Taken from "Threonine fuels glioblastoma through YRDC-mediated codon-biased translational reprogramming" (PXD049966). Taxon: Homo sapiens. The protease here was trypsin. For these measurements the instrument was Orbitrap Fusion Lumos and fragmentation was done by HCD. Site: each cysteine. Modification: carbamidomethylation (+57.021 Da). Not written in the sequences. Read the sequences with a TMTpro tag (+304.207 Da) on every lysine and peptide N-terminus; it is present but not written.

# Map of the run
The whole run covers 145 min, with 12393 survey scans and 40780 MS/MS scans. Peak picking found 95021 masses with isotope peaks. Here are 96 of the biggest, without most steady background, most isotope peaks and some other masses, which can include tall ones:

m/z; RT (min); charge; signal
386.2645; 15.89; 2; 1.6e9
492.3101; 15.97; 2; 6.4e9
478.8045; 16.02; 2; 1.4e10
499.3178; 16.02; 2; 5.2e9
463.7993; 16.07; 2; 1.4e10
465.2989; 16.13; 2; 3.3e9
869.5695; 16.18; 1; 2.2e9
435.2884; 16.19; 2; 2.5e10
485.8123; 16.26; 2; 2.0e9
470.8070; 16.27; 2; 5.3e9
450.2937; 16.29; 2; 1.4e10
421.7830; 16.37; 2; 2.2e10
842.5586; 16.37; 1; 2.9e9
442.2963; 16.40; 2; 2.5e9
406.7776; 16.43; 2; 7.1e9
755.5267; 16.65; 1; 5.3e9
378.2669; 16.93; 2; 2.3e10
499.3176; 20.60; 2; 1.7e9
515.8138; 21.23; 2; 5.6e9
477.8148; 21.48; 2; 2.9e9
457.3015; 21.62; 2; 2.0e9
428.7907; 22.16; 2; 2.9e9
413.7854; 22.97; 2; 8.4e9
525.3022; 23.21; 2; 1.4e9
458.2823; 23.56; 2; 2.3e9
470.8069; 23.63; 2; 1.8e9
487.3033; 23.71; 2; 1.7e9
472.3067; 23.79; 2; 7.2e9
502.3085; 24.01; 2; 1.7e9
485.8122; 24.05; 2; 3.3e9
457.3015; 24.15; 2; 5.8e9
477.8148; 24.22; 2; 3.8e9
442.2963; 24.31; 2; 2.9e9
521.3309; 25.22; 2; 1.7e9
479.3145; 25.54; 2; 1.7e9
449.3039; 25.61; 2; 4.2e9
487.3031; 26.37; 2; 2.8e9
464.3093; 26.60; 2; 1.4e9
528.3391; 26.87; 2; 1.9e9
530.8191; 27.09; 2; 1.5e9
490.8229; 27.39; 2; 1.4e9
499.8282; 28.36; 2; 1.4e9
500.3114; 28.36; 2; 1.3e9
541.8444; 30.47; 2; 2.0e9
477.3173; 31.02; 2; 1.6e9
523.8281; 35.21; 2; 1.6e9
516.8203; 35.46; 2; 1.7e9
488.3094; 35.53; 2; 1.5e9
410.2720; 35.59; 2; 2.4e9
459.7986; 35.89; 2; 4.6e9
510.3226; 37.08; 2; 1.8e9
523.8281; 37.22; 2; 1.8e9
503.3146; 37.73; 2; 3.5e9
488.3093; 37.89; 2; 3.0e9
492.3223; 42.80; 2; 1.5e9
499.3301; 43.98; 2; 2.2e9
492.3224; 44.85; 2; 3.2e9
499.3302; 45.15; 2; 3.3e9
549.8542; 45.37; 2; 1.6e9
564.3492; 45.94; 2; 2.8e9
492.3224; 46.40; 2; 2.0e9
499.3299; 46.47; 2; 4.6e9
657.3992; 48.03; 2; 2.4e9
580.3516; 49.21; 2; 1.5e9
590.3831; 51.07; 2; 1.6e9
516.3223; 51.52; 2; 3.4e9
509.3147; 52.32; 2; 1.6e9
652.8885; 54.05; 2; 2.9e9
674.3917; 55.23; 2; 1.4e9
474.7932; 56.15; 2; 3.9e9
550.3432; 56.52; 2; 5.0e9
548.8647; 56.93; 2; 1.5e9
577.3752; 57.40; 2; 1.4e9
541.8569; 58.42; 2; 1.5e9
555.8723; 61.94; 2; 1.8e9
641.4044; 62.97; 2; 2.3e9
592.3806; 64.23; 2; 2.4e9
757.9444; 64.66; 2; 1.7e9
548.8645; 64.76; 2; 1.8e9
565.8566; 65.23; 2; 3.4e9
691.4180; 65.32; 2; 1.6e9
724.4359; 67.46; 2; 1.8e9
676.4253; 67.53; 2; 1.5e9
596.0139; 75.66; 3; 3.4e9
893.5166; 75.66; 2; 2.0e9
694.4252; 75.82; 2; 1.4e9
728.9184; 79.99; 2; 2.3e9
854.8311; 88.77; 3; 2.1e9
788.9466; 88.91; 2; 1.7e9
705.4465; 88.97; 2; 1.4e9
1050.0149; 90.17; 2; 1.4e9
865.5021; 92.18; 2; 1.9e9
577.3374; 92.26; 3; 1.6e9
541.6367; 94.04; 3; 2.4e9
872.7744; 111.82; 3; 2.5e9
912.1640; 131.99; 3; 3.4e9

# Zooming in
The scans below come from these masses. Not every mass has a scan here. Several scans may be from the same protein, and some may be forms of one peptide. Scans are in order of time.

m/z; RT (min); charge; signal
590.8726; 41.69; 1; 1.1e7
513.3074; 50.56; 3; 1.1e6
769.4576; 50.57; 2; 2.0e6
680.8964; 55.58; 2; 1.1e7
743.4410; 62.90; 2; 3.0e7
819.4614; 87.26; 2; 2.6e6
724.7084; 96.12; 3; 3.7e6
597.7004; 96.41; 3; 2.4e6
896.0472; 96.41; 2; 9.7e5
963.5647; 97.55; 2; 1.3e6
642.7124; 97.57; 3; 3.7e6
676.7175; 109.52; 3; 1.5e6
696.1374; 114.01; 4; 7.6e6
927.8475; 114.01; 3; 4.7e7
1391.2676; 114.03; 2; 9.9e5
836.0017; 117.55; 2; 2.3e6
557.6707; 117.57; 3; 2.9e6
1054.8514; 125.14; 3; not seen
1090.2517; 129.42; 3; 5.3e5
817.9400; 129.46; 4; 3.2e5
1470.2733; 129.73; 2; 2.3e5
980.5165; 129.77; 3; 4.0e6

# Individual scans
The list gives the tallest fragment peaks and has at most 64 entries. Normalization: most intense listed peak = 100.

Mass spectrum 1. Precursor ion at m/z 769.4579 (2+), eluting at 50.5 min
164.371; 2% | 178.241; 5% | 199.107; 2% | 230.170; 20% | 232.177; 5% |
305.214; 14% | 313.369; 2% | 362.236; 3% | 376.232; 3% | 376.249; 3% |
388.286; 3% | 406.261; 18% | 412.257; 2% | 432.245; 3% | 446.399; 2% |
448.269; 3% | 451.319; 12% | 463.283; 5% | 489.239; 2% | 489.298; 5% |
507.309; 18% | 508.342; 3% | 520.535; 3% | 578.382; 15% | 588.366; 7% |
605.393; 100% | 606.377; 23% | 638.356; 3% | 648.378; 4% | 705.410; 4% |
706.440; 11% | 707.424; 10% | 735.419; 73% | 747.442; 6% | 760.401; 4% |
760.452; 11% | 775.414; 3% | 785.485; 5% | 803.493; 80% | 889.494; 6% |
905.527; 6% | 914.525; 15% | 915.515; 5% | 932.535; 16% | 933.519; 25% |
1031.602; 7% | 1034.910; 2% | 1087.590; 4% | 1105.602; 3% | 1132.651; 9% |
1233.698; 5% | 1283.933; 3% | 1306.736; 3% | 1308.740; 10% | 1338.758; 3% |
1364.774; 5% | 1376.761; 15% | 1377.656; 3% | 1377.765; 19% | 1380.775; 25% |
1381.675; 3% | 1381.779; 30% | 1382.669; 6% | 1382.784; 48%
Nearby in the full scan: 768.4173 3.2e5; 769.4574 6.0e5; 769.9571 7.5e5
Peak annotations: 605.39 -> y3; 803.49 -> y5; 735.42 -> b4; 933.52 -> b6; 606.38 -> b3; 507.31 -> b2; 406.26 -> b1; 932.54 -> y6; 914.53 -> y6-H2O; 578.38 -> a3; 305.21 -> cleaved tag; 451.32 -> y1; 760.45 -> precursor-H2O++; 706.44 -> y4; 707.42 -> a4; 1132.65 -> y8; 588.37 -> b3-H2O; 1031.60 -> y7; 905.53 -> a6; 785.49 -> y5-H2O; 489.30 -> b2-H2O; 915.52 -> b6-H2O; 1087.59 -> b8; 508.34 -> y2; 199.11 -> int(PT)
Peptide: TTVEPTPGK
Reliability: confident

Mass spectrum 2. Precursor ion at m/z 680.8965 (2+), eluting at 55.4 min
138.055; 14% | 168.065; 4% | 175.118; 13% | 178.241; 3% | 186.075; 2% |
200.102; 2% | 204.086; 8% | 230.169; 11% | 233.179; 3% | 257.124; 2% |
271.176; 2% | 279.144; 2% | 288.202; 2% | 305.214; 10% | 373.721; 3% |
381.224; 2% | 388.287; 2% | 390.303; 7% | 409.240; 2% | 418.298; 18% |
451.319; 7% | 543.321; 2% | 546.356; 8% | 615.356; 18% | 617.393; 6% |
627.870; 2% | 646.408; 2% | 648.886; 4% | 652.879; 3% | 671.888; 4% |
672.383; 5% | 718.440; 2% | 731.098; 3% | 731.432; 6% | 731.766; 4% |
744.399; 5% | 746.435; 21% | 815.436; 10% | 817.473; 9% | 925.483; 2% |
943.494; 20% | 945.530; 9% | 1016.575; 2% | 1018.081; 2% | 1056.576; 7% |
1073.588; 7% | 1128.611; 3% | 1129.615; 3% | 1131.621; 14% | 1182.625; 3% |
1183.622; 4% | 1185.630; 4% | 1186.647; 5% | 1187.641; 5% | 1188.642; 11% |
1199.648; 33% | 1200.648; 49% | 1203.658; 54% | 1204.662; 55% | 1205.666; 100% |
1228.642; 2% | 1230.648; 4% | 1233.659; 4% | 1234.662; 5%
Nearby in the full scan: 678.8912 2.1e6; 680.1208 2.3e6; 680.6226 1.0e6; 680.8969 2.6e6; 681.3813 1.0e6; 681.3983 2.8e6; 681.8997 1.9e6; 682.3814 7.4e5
Peak annotations: 746.44 -> b4; 943.49 -> y8; 418.30 -> b1; 615.36 -> y5; 175.12 -> y1; 815.44 -> y7; 305.21 -> cleaved tag; 945.53 -> b6; 817.47 -> b5; 546.36 -> b2; 390.30 -> a1; 1073.59 -> b7; 617.39 -> b3; 744.40 -> y6; 672.38 -> precursor-NH3++; 671.89 -> precursor-H2O++; 925.48 -> y8-H2O; 271.18 -> y2-NH3; 718.44 -> a4; 288.20 -> y2
Peptide: LQAEAQQLR
Reliability: confident

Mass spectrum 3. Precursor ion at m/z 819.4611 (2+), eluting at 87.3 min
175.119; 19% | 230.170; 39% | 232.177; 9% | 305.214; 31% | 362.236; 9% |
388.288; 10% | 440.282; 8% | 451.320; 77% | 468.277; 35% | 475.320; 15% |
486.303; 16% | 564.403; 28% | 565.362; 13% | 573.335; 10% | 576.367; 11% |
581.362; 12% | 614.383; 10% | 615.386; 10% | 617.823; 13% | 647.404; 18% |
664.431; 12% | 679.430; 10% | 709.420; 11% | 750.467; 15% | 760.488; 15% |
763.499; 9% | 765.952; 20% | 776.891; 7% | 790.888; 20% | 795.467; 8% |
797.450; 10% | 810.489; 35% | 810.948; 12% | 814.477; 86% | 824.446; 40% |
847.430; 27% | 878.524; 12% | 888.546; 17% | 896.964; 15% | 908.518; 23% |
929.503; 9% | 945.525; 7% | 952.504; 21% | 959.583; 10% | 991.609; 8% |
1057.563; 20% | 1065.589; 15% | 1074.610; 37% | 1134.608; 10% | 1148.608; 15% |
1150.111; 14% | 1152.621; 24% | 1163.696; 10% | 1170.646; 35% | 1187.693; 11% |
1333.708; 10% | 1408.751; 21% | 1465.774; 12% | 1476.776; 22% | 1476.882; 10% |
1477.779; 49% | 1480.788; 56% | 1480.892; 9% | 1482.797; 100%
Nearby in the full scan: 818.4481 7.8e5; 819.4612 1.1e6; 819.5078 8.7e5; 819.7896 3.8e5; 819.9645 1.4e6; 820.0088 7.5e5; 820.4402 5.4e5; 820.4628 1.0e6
Peak annotations: 814.48 -> y7; 824.45 -> b4; 1170.65 -> y10; 468.28 -> b1; 305.21 -> cleaved tag; 1152.62 -> b7; 952.50 -> b5; 1057.56 -> y9; 175.12 -> y1; 486.30 -> y4; 1065.59 -> b6; 810.95 -> precursor-NH3++; 581.36 -> b2; 709.42 -> b3; 797.45 -> y7-NH3; 573.34 -> y5; 1134.61 -> b7-H2O; 929.50 -> y8; 440.28 -> a1
Peptide: YLQDQLSPLTR
Reliability: confident

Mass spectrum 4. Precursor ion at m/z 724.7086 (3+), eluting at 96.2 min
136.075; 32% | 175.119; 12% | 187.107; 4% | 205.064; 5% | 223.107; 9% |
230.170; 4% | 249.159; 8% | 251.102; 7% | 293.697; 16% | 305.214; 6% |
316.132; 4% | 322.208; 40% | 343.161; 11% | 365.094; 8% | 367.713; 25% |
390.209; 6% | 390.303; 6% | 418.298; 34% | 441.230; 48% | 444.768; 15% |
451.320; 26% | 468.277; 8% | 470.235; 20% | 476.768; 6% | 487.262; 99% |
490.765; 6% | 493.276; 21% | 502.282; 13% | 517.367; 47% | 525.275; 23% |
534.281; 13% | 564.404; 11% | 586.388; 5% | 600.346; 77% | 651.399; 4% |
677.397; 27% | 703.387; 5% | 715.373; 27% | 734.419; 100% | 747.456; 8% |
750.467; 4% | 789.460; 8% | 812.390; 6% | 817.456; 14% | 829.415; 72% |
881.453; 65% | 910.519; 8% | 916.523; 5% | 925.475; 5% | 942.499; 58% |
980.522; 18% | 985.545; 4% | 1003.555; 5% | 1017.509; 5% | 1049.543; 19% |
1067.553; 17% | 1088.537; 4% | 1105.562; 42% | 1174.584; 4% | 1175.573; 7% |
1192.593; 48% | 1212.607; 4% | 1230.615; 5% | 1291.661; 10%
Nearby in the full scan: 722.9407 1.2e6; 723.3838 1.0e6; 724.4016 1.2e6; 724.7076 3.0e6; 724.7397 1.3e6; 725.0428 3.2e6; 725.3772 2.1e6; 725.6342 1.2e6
Peak annotations: 734.42 -> b4; 487.26 -> y4; 600.35 -> y5; 829.42 -> y7; 881.45 -> b5; 942.50 -> y8; 1192.59 -> y10; 517.37 -> b2; 1105.56 -> y9; 418.30 -> b1; 136.08 -> Y immonium; 677.40 -> b3; 715.37 -> y6; 470.24 -> y4-NH3; 1049.54 -> b7-H2O; 980.52 -> b6; 1067.55 -> b7; 817.46 -> b5-CH4SO; 175.12 -> y1; 343.16 -> int(LND); 1291.66 -> y11; 223.11 -> int(SY-CO); 365.09 -> int(CGM[Oxidation]); 251.10 -> int(SY); 1175.57 -> y10-NH3; 812.39 -> y7-NH3; 390.21 -> y3; 390.30 -> a1; 305.21 -> cleaved tag; 1230.62 -> b8; 916.52 -> b6-CH4SO; 205.06 -> int(GM[Oxidation]); 925.48 -> y8-NH3; 1003.56 -> b7-CH4SO; 1088.54 -> y9-NH3; 1212.61 -> b8-H2O; 1174.58 -> y10-H2O; 187.11 -> int(VS)
Peptide: LVCGM[Oxidation]VSYLNDLPSQR
Reliability: confident

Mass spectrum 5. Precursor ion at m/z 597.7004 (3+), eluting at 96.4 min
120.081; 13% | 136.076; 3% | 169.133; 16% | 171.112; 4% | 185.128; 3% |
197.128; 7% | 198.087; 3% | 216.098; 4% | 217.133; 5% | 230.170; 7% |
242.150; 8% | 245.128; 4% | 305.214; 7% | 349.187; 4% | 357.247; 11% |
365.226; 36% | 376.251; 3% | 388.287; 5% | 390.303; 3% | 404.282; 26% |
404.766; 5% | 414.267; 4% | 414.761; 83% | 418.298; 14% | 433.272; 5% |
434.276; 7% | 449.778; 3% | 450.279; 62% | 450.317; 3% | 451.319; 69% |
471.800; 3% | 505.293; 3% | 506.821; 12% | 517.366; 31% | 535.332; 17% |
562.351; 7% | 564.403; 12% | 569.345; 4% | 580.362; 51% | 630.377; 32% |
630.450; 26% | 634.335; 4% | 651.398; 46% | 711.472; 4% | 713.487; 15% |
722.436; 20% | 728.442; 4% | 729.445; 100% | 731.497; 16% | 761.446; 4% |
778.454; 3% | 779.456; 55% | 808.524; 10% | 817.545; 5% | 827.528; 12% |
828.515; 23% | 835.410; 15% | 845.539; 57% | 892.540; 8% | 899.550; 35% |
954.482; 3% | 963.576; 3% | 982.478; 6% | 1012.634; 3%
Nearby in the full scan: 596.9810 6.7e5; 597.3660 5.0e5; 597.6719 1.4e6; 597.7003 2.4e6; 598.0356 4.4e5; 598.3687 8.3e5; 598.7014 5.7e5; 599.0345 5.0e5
Peak annotations: 729.45 -> b4; 451.32 -> y1; 779.46 -> y5; 580.36 -> y2; 651.40 -> y3; 899.55 -> b6; 630.38 -> b3; 404.28 -> b1; 828.52 -> b5; 722.44 -> y4; 892.54 -> y6; 242.15 -> int(ALG); 562.35 -> y2-H2O; 305.21 -> cleaved tag; 171.11 -> int(VA); 761.45 -> y5-H2O; 963.58 -> y7; 185.13 -> int(AL); 1012.63 -> b7
Peptide: VPEVVALGAAEK
Reliability: confident

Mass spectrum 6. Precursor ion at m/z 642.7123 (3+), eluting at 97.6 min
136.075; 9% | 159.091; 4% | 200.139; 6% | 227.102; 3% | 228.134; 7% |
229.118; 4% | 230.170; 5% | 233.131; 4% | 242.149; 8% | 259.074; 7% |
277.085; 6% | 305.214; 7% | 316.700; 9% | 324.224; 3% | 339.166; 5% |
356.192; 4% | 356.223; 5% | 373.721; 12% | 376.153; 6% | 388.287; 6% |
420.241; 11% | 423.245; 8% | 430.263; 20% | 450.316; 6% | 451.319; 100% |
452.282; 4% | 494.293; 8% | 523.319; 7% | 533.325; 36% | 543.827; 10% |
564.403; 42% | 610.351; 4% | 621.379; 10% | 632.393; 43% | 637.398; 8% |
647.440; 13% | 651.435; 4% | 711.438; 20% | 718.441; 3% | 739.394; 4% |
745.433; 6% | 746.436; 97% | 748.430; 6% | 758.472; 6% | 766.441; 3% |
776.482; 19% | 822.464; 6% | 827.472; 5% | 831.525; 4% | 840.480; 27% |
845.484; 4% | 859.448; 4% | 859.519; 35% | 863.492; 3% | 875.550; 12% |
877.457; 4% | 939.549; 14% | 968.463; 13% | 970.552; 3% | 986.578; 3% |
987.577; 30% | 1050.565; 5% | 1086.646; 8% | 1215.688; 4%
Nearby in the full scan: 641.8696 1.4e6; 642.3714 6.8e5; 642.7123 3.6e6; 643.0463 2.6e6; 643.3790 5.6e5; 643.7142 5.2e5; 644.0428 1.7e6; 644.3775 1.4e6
Peak annotations: 451.32 -> y1; 746.44 -> b4; 632.39 -> b3; 564.40 -> y2; 533.33 -> b2; 859.52 -> b5; 987.58 -> b6; 840.48 -> y4; 711.44 -> y3; 776.48 -> y4-CH4SO; 939.55 -> y5; 647.44 -> y3-CH4SO; 875.55 -> y5-CH4SO; 420.24 -> b1; 621.38 -> precursor-CH4SO+++; 242.15 -> int(LQ); 1086.65 -> b7; 259.07 -> int(EM[Oxidation]-H2O); 228.13 -> int(NL); 305.21 -> cleaved tag; 822.46 -> y4-H2O; 745.43 -> y10-NH3++; 200.14 -> int(NL-CO); 376.15 -> int(VEM[Oxidation]); 277.09 -> int(EM[Oxidation]); 356.22 -> y3++; 229.12 -> int(VE); 831.53 -> a5; 356.19 -> int(NLQ); 1215.69 -> b8; 324.22 -> y3-CH4SO++; 718.44 -> a4; 970.55 -> b6-NH3
Peptide: DIVNLQVEM[Oxidation]IK
Reliability: confident

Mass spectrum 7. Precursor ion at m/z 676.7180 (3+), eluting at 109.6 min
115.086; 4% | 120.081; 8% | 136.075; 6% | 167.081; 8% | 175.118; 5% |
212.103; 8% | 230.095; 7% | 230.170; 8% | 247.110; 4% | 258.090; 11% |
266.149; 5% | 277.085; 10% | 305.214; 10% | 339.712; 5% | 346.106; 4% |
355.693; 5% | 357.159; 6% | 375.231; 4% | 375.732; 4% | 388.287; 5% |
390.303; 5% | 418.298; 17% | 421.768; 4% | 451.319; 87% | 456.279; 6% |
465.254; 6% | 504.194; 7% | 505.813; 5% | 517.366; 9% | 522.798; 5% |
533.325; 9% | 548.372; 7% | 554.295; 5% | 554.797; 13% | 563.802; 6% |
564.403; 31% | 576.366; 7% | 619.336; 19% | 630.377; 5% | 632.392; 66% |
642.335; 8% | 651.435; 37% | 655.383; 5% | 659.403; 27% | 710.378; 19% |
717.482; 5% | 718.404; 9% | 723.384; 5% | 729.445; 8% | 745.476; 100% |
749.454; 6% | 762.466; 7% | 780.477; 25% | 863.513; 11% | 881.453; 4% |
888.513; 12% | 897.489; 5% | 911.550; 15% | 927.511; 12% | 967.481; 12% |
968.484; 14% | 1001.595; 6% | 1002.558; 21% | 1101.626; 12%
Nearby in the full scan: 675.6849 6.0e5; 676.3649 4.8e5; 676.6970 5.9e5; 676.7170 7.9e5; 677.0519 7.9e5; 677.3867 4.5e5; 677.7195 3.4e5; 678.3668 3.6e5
Peak annotations: 745.48 -> b4; 451.32 -> y1; 632.39 -> b3; 651.44 -> y3; 564.40 -> y2; 780.48 -> y4; 1002.56 -> b6; 418.30 -> b1; 927.51 -> y5; 1101.63 -> b7; 863.51 -> y5-CH4SO; 258.09 -> int(PC); 305.21 -> cleaved tag; 277.09 -> int(M[Oxidation]E); 517.37 -> b2; 642.34 -> y8++; 504.19 -> int(PCVM[Oxidation]); 762.47 -> y4-H2O; 230.10 -> int(PC-CO); 357.16 -> int(PCV); 717.48 -> a4; 655.38 -> precursor-CH4SO+++; 390.30 -> a1; 247.11 -> int(VM[Oxidation])
Peptide: LVDLPCVM[Oxidation]ESLK
Reliability: confident
Apparently also in the isolation window: IDPVNGQITTIAVLDR, 3+, precursor 677.06. Ions: 175.12 -> y1; 533.33 -> b2; 630.38 -> b3; 729.45 -> b4; 888.51 -> y8; 1001.60 -> y9

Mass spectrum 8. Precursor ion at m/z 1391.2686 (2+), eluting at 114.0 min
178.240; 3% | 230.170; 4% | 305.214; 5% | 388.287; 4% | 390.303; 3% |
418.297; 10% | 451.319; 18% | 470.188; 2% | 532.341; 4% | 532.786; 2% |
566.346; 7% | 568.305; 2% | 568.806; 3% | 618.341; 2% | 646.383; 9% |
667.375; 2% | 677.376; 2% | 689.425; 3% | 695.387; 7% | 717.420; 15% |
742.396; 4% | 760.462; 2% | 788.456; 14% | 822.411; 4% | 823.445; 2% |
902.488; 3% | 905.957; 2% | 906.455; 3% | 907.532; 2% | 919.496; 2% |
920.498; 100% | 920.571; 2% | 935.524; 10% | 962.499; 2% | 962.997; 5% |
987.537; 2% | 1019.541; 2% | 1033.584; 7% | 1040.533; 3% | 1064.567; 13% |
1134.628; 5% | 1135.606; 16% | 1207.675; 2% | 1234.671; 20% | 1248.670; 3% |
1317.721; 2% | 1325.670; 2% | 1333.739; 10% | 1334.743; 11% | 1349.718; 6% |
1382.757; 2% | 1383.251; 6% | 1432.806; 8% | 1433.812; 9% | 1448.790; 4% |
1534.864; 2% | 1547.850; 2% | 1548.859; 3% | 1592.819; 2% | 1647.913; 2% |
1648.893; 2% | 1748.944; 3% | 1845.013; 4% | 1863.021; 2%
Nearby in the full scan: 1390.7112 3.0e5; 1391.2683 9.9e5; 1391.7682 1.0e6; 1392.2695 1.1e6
Peak annotations: 920.50 -> y5; 1234.67 -> b9; 451.32 -> y1; 1135.61 -> b8; 717.42 -> b4; 788.46 -> b5; 1064.57 -> b7; 1334.74 -> b10 M+1; 935.52 -> b6; 418.30 -> b1; 1333.74 -> b10; 646.38 -> b3; 1433.81 -> b11 M+1; 1432.81 -> b11; 1033.58 -> y6; 566.35 -> y2; 695.39 -> y3; 1349.72 -> y9; 1383.25 -> precursor-NH3++ M+1; 305.21 -> cleaved tag; 1134.63 -> y7; 532.34 -> b2; 1845.01 -> b15-NH3; 1448.79 -> y10; 1548.86 -> y11 M+1; 390.30 -> a1; 902.49 -> y5-H2O; 689.43 -> a4; 1248.67 -> y8; 1748.94 -> b14; 1547.85 -> y11; 1382.76 -> precursor-NH3++; 760.46 -> a5; 907.53 -> a6; 470.19 -> int(PQED); 823.45 -> y4; 677.38 -> y3-H2O
Peptide: INNAAFEAVVVTNTIPQEDK
Reliability: confident

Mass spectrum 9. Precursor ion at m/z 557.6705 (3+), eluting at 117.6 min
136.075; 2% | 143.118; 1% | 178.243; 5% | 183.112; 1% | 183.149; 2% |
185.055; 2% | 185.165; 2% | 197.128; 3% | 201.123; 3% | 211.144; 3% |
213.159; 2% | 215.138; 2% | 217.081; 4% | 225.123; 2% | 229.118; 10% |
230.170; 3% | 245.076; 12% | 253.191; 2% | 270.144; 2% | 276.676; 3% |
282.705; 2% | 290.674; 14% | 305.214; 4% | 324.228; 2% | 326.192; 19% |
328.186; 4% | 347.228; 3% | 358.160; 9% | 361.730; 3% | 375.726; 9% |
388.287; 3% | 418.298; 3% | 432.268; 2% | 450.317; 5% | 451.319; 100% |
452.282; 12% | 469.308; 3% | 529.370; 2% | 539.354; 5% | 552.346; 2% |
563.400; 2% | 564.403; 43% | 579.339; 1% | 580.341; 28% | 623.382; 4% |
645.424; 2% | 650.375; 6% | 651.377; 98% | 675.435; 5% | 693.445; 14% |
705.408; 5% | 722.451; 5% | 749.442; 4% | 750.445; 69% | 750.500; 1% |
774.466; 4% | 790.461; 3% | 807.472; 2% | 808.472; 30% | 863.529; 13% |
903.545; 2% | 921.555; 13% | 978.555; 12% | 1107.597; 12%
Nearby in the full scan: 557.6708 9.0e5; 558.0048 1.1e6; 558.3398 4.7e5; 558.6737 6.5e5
Peak annotations: 451.32 -> y1; 651.38 -> b3; 750.45 -> b4; 564.40 -> y2; 808.47 -> y4; 580.34 -> b2; 693.45 -> y3; 863.53 -> b5; 921.56 -> y5; 245.08 -> int(DE); 978.56 -> b6; 452.28 -> b1; 1107.60 -> b7; 229.12 -> int(LD); 358.16 -> int(LDE); 722.45 -> a4; 675.44 -> y3-H2O; 217.08 -> int(DE-CO); 623.38 -> a3; 305.21 -> cleaved tag; 328.19 -> int(VLD); 201.12 -> int(LD-CO); 347.23 -> y3++; 790.46 -> y4-H2O; 282.71 -> y2++; 903.55 -> y5-H2O; 213.16 -> int(VL); 185.17 -> int(VL-CO); 552.35 -> a2
Peptide: FQAVLDELK
Reliability: confident

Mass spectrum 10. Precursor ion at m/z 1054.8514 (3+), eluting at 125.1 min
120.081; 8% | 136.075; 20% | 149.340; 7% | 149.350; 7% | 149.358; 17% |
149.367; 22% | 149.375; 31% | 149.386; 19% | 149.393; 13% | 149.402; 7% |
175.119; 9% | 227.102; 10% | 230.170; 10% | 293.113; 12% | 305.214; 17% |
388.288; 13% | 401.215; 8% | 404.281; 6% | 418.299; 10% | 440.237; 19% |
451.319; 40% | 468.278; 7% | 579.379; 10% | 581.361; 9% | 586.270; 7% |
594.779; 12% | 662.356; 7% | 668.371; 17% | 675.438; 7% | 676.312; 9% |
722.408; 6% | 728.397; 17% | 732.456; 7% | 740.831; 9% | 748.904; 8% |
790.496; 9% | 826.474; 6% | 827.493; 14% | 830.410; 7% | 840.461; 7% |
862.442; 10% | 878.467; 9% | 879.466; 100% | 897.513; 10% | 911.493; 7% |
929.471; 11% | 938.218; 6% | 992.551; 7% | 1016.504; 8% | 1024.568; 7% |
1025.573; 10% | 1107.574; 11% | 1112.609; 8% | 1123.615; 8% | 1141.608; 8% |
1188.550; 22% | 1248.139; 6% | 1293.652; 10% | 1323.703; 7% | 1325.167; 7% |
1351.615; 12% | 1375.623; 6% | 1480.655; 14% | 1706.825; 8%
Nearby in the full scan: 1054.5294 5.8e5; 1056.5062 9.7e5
Peak annotations: 879.47 -> y5; 451.32 -> y1; 1188.55 -> b8; 136.08 -> Y immonium; 440.24 -> y5++; 305.21 -> cleaved tag; 728.40 -> b3; 668.37 -> y3; 1480.66 -> b10; 1351.62 -> b9; 293.11 -> int(YE); 929.47 -> b5; 1107.57 -> y7; 862.44 -> y5-NH3; 1293.65 -> y8; 581.36 -> b2; 1706.83 -> b12; 1016.50 -> b6; 468.28 -> b1; 992.55 -> y6
Peptide: YIM[Oxidation]SNSGDYEILYWDIPNGCK
Reliability: confident

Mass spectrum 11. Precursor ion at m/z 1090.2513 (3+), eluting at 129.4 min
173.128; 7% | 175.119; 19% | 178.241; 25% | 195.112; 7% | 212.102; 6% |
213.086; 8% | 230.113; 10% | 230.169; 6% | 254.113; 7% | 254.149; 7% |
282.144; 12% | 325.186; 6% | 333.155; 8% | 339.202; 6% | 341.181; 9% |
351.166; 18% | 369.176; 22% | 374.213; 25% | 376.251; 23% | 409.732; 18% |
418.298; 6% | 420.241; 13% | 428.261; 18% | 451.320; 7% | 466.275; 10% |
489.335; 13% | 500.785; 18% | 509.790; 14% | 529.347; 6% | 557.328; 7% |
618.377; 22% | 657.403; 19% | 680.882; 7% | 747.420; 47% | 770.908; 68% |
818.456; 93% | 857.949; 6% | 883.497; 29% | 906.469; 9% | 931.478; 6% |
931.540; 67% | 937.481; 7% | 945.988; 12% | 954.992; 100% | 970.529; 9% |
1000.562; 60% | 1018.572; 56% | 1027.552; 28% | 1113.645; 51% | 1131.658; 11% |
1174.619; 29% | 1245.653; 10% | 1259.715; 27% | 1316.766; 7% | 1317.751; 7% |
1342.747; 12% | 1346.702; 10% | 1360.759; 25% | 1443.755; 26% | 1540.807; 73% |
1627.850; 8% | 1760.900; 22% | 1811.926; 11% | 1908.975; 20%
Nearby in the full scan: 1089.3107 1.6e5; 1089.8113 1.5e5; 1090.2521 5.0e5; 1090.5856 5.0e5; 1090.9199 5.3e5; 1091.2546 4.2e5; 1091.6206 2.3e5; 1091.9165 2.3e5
Peak annotations: 954.99 -> y20++; 818.46 -> b5; 1540.81 -> y16; 770.91 -> y16++; 931.54 -> b6; 1000.56 -> b7-H2O; 1018.57 -> b7; 1113.65 -> b8-H2O; 747.42 -> b4; 883.50 -> y9; 1174.62 -> y12; 1027.55 -> y11; 1259.72 -> b9; 1443.76 -> y15; 1360.76 -> b10; 376.25 -> b1; 618.38 -> b3; 369.18 -> int(PPSS); 1908.98 -> y20; 657.40 -> y7; 175.12 -> y1; 489.34 -> b2; 1342.75 -> b10-H2O; 282.14 -> int(PPS); 945.99 -> y20-H2O++; 1811.93 -> y19; 1131.66 -> b8; 1245.65 -> y13; 230.11 -> int(QT); 1346.70 -> y14; 970.53 -> y10; 906.47 -> y19++; 1627.85 -> y17; 195.11 -> int(PP); 529.35 -> y5; 212.10 -> int(QT-H2O)
Peptide: ALEEALSIQTPPSSPPTAFGSPEGAGALLR
Reliability: confident

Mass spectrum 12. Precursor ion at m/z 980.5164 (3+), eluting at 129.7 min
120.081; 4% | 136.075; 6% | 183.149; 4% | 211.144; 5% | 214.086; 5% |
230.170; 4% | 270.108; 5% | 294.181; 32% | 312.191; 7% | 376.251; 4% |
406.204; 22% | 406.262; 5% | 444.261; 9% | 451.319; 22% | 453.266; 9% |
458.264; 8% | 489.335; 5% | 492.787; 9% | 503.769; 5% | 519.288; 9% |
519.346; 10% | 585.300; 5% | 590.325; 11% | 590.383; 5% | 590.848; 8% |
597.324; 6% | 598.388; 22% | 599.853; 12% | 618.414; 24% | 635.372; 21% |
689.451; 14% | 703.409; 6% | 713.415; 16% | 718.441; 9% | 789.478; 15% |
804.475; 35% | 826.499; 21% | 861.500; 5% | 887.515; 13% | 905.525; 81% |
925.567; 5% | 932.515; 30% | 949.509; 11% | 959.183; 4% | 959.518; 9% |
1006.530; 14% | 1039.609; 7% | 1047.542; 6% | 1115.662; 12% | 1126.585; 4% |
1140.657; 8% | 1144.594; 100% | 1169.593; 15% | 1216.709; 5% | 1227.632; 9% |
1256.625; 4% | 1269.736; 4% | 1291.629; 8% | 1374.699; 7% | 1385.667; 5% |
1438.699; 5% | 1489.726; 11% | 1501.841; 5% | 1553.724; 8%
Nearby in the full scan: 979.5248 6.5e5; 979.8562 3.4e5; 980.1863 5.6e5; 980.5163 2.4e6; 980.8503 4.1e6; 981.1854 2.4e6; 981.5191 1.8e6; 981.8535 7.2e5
Peak annotations: 1144.59 -> y12; 905.53 -> b6; 804.48 -> b5; 294.18 -> int(TPL-H2O); 932.52 -> y10; 618.41 -> b3; 406.20 -> y4; 689.45 -> b4; 887.52 -> b6-H2O; 1115.66 -> b8; 590.33 -> y6; 1489.73 -> y15-CH4SO; 519.35 -> b2; 959.52 -> precursor-CH4SO+++ M+1; 1227.63 -> y13-CH4SO; 519.29 -> y5; 1553.72 -> y15; 1291.63 -> y13; 312.19 -> int(TPL); 1374.70 -> y14-CH4SO; 703.41 -> y7; 1047.54 -> y11; 597.32 -> int(PLTAVD); 211.14 -> int(PL); 406.26 -> b1; 1216.71 -> b9; 1438.70 -> y14; 270.11 -> int(PDG); 1501.84 -> b12; 120.08 -> F immonium; 959.18 -> precursor-CH4SO+++; 1126.59 -> y12-H2O; 1269.74 -> b10-H2O; 183.15 -> int(PL-CO)
Peptide: TLVADTPLTAVDFM[Oxidation]PDGATLAIGSSR
Reliability: confident

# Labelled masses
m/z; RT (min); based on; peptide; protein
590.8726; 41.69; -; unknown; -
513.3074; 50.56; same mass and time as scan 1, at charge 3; TTVEPTPGK; EML4
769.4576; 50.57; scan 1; TTVEPTPGK; EML4
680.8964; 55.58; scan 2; LQAEAQQLR; CDC37
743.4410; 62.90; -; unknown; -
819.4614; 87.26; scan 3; YLQDQLSPLTR; TNIP1
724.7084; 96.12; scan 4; LVCGM[Oxidation]VSYLNDLPSQR; ACOX1
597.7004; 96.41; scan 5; VPEVVALGAAEK; TNIP1
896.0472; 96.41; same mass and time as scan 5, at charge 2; VPEVVALGAAEK; TNIP1
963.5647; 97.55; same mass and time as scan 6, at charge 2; DIVNLQVEM[Oxidation]IK; NEDD1
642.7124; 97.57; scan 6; DIVNLQVEM[Oxidation]IK; NEDD1
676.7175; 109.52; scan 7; LVDLPCVM[Oxidation]ESLK; TAF7
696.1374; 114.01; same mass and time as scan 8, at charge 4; INNAAFEAVVVTNTIPQEDK; PRPS2
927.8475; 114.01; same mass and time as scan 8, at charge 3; INNAAFEAVVVTNTIPQEDK; PRPS2
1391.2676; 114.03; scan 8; INNAAFEAVVVTNTIPQEDK; PRPS2
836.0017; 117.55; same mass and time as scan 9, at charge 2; FQAVLDELK; TAF7
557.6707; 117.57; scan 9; FQAVLDELK; TAF7
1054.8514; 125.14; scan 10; YIM[Oxidation]SNSGDYEILYWDIPNGCK; EML4
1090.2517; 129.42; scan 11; ALEEALSIQTPPSSPPTAFGSPEGAGALLR; TNIP1
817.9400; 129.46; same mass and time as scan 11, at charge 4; ALEEALSIQTPPSSPPTAFGSPEGAGALLR; TNIP1
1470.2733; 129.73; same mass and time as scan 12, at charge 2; TLVADTPLTAVDFM[Oxidation]PDGATLAIGSSR; NEDD1
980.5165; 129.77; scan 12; TLVADTPLTAVDFM[Oxidation]PDGATLAIGSSR; NEDD1

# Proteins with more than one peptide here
- Scans 1 and 10: 2 peptides of Echinoderm microtubule-associated protein-like 4 (EML4, Q9HC35). These scans cover residues 485-493 and 735-755 of its 981 residues.
- Scans 3, 5 and 11: 3 peptides of TNFAIP3-interacting protein 1 (TNIP1, Q15025). These scans cover residues 290-301, 397-407 and 422-451 of its 636 residues.
- Scans 6 and 12: 2 peptides of Protein NEDD1 (NEDD1, Q8NHV4). These scans cover residues 244-269 and 610-620 of its 660 residues.
- Scans 7 and 9: 2 peptides of Transcription initiation factor TFIID subunit 7 (TAF7, Q15545). These scans cover residues 67-78 and 318-326 of its 349 residues.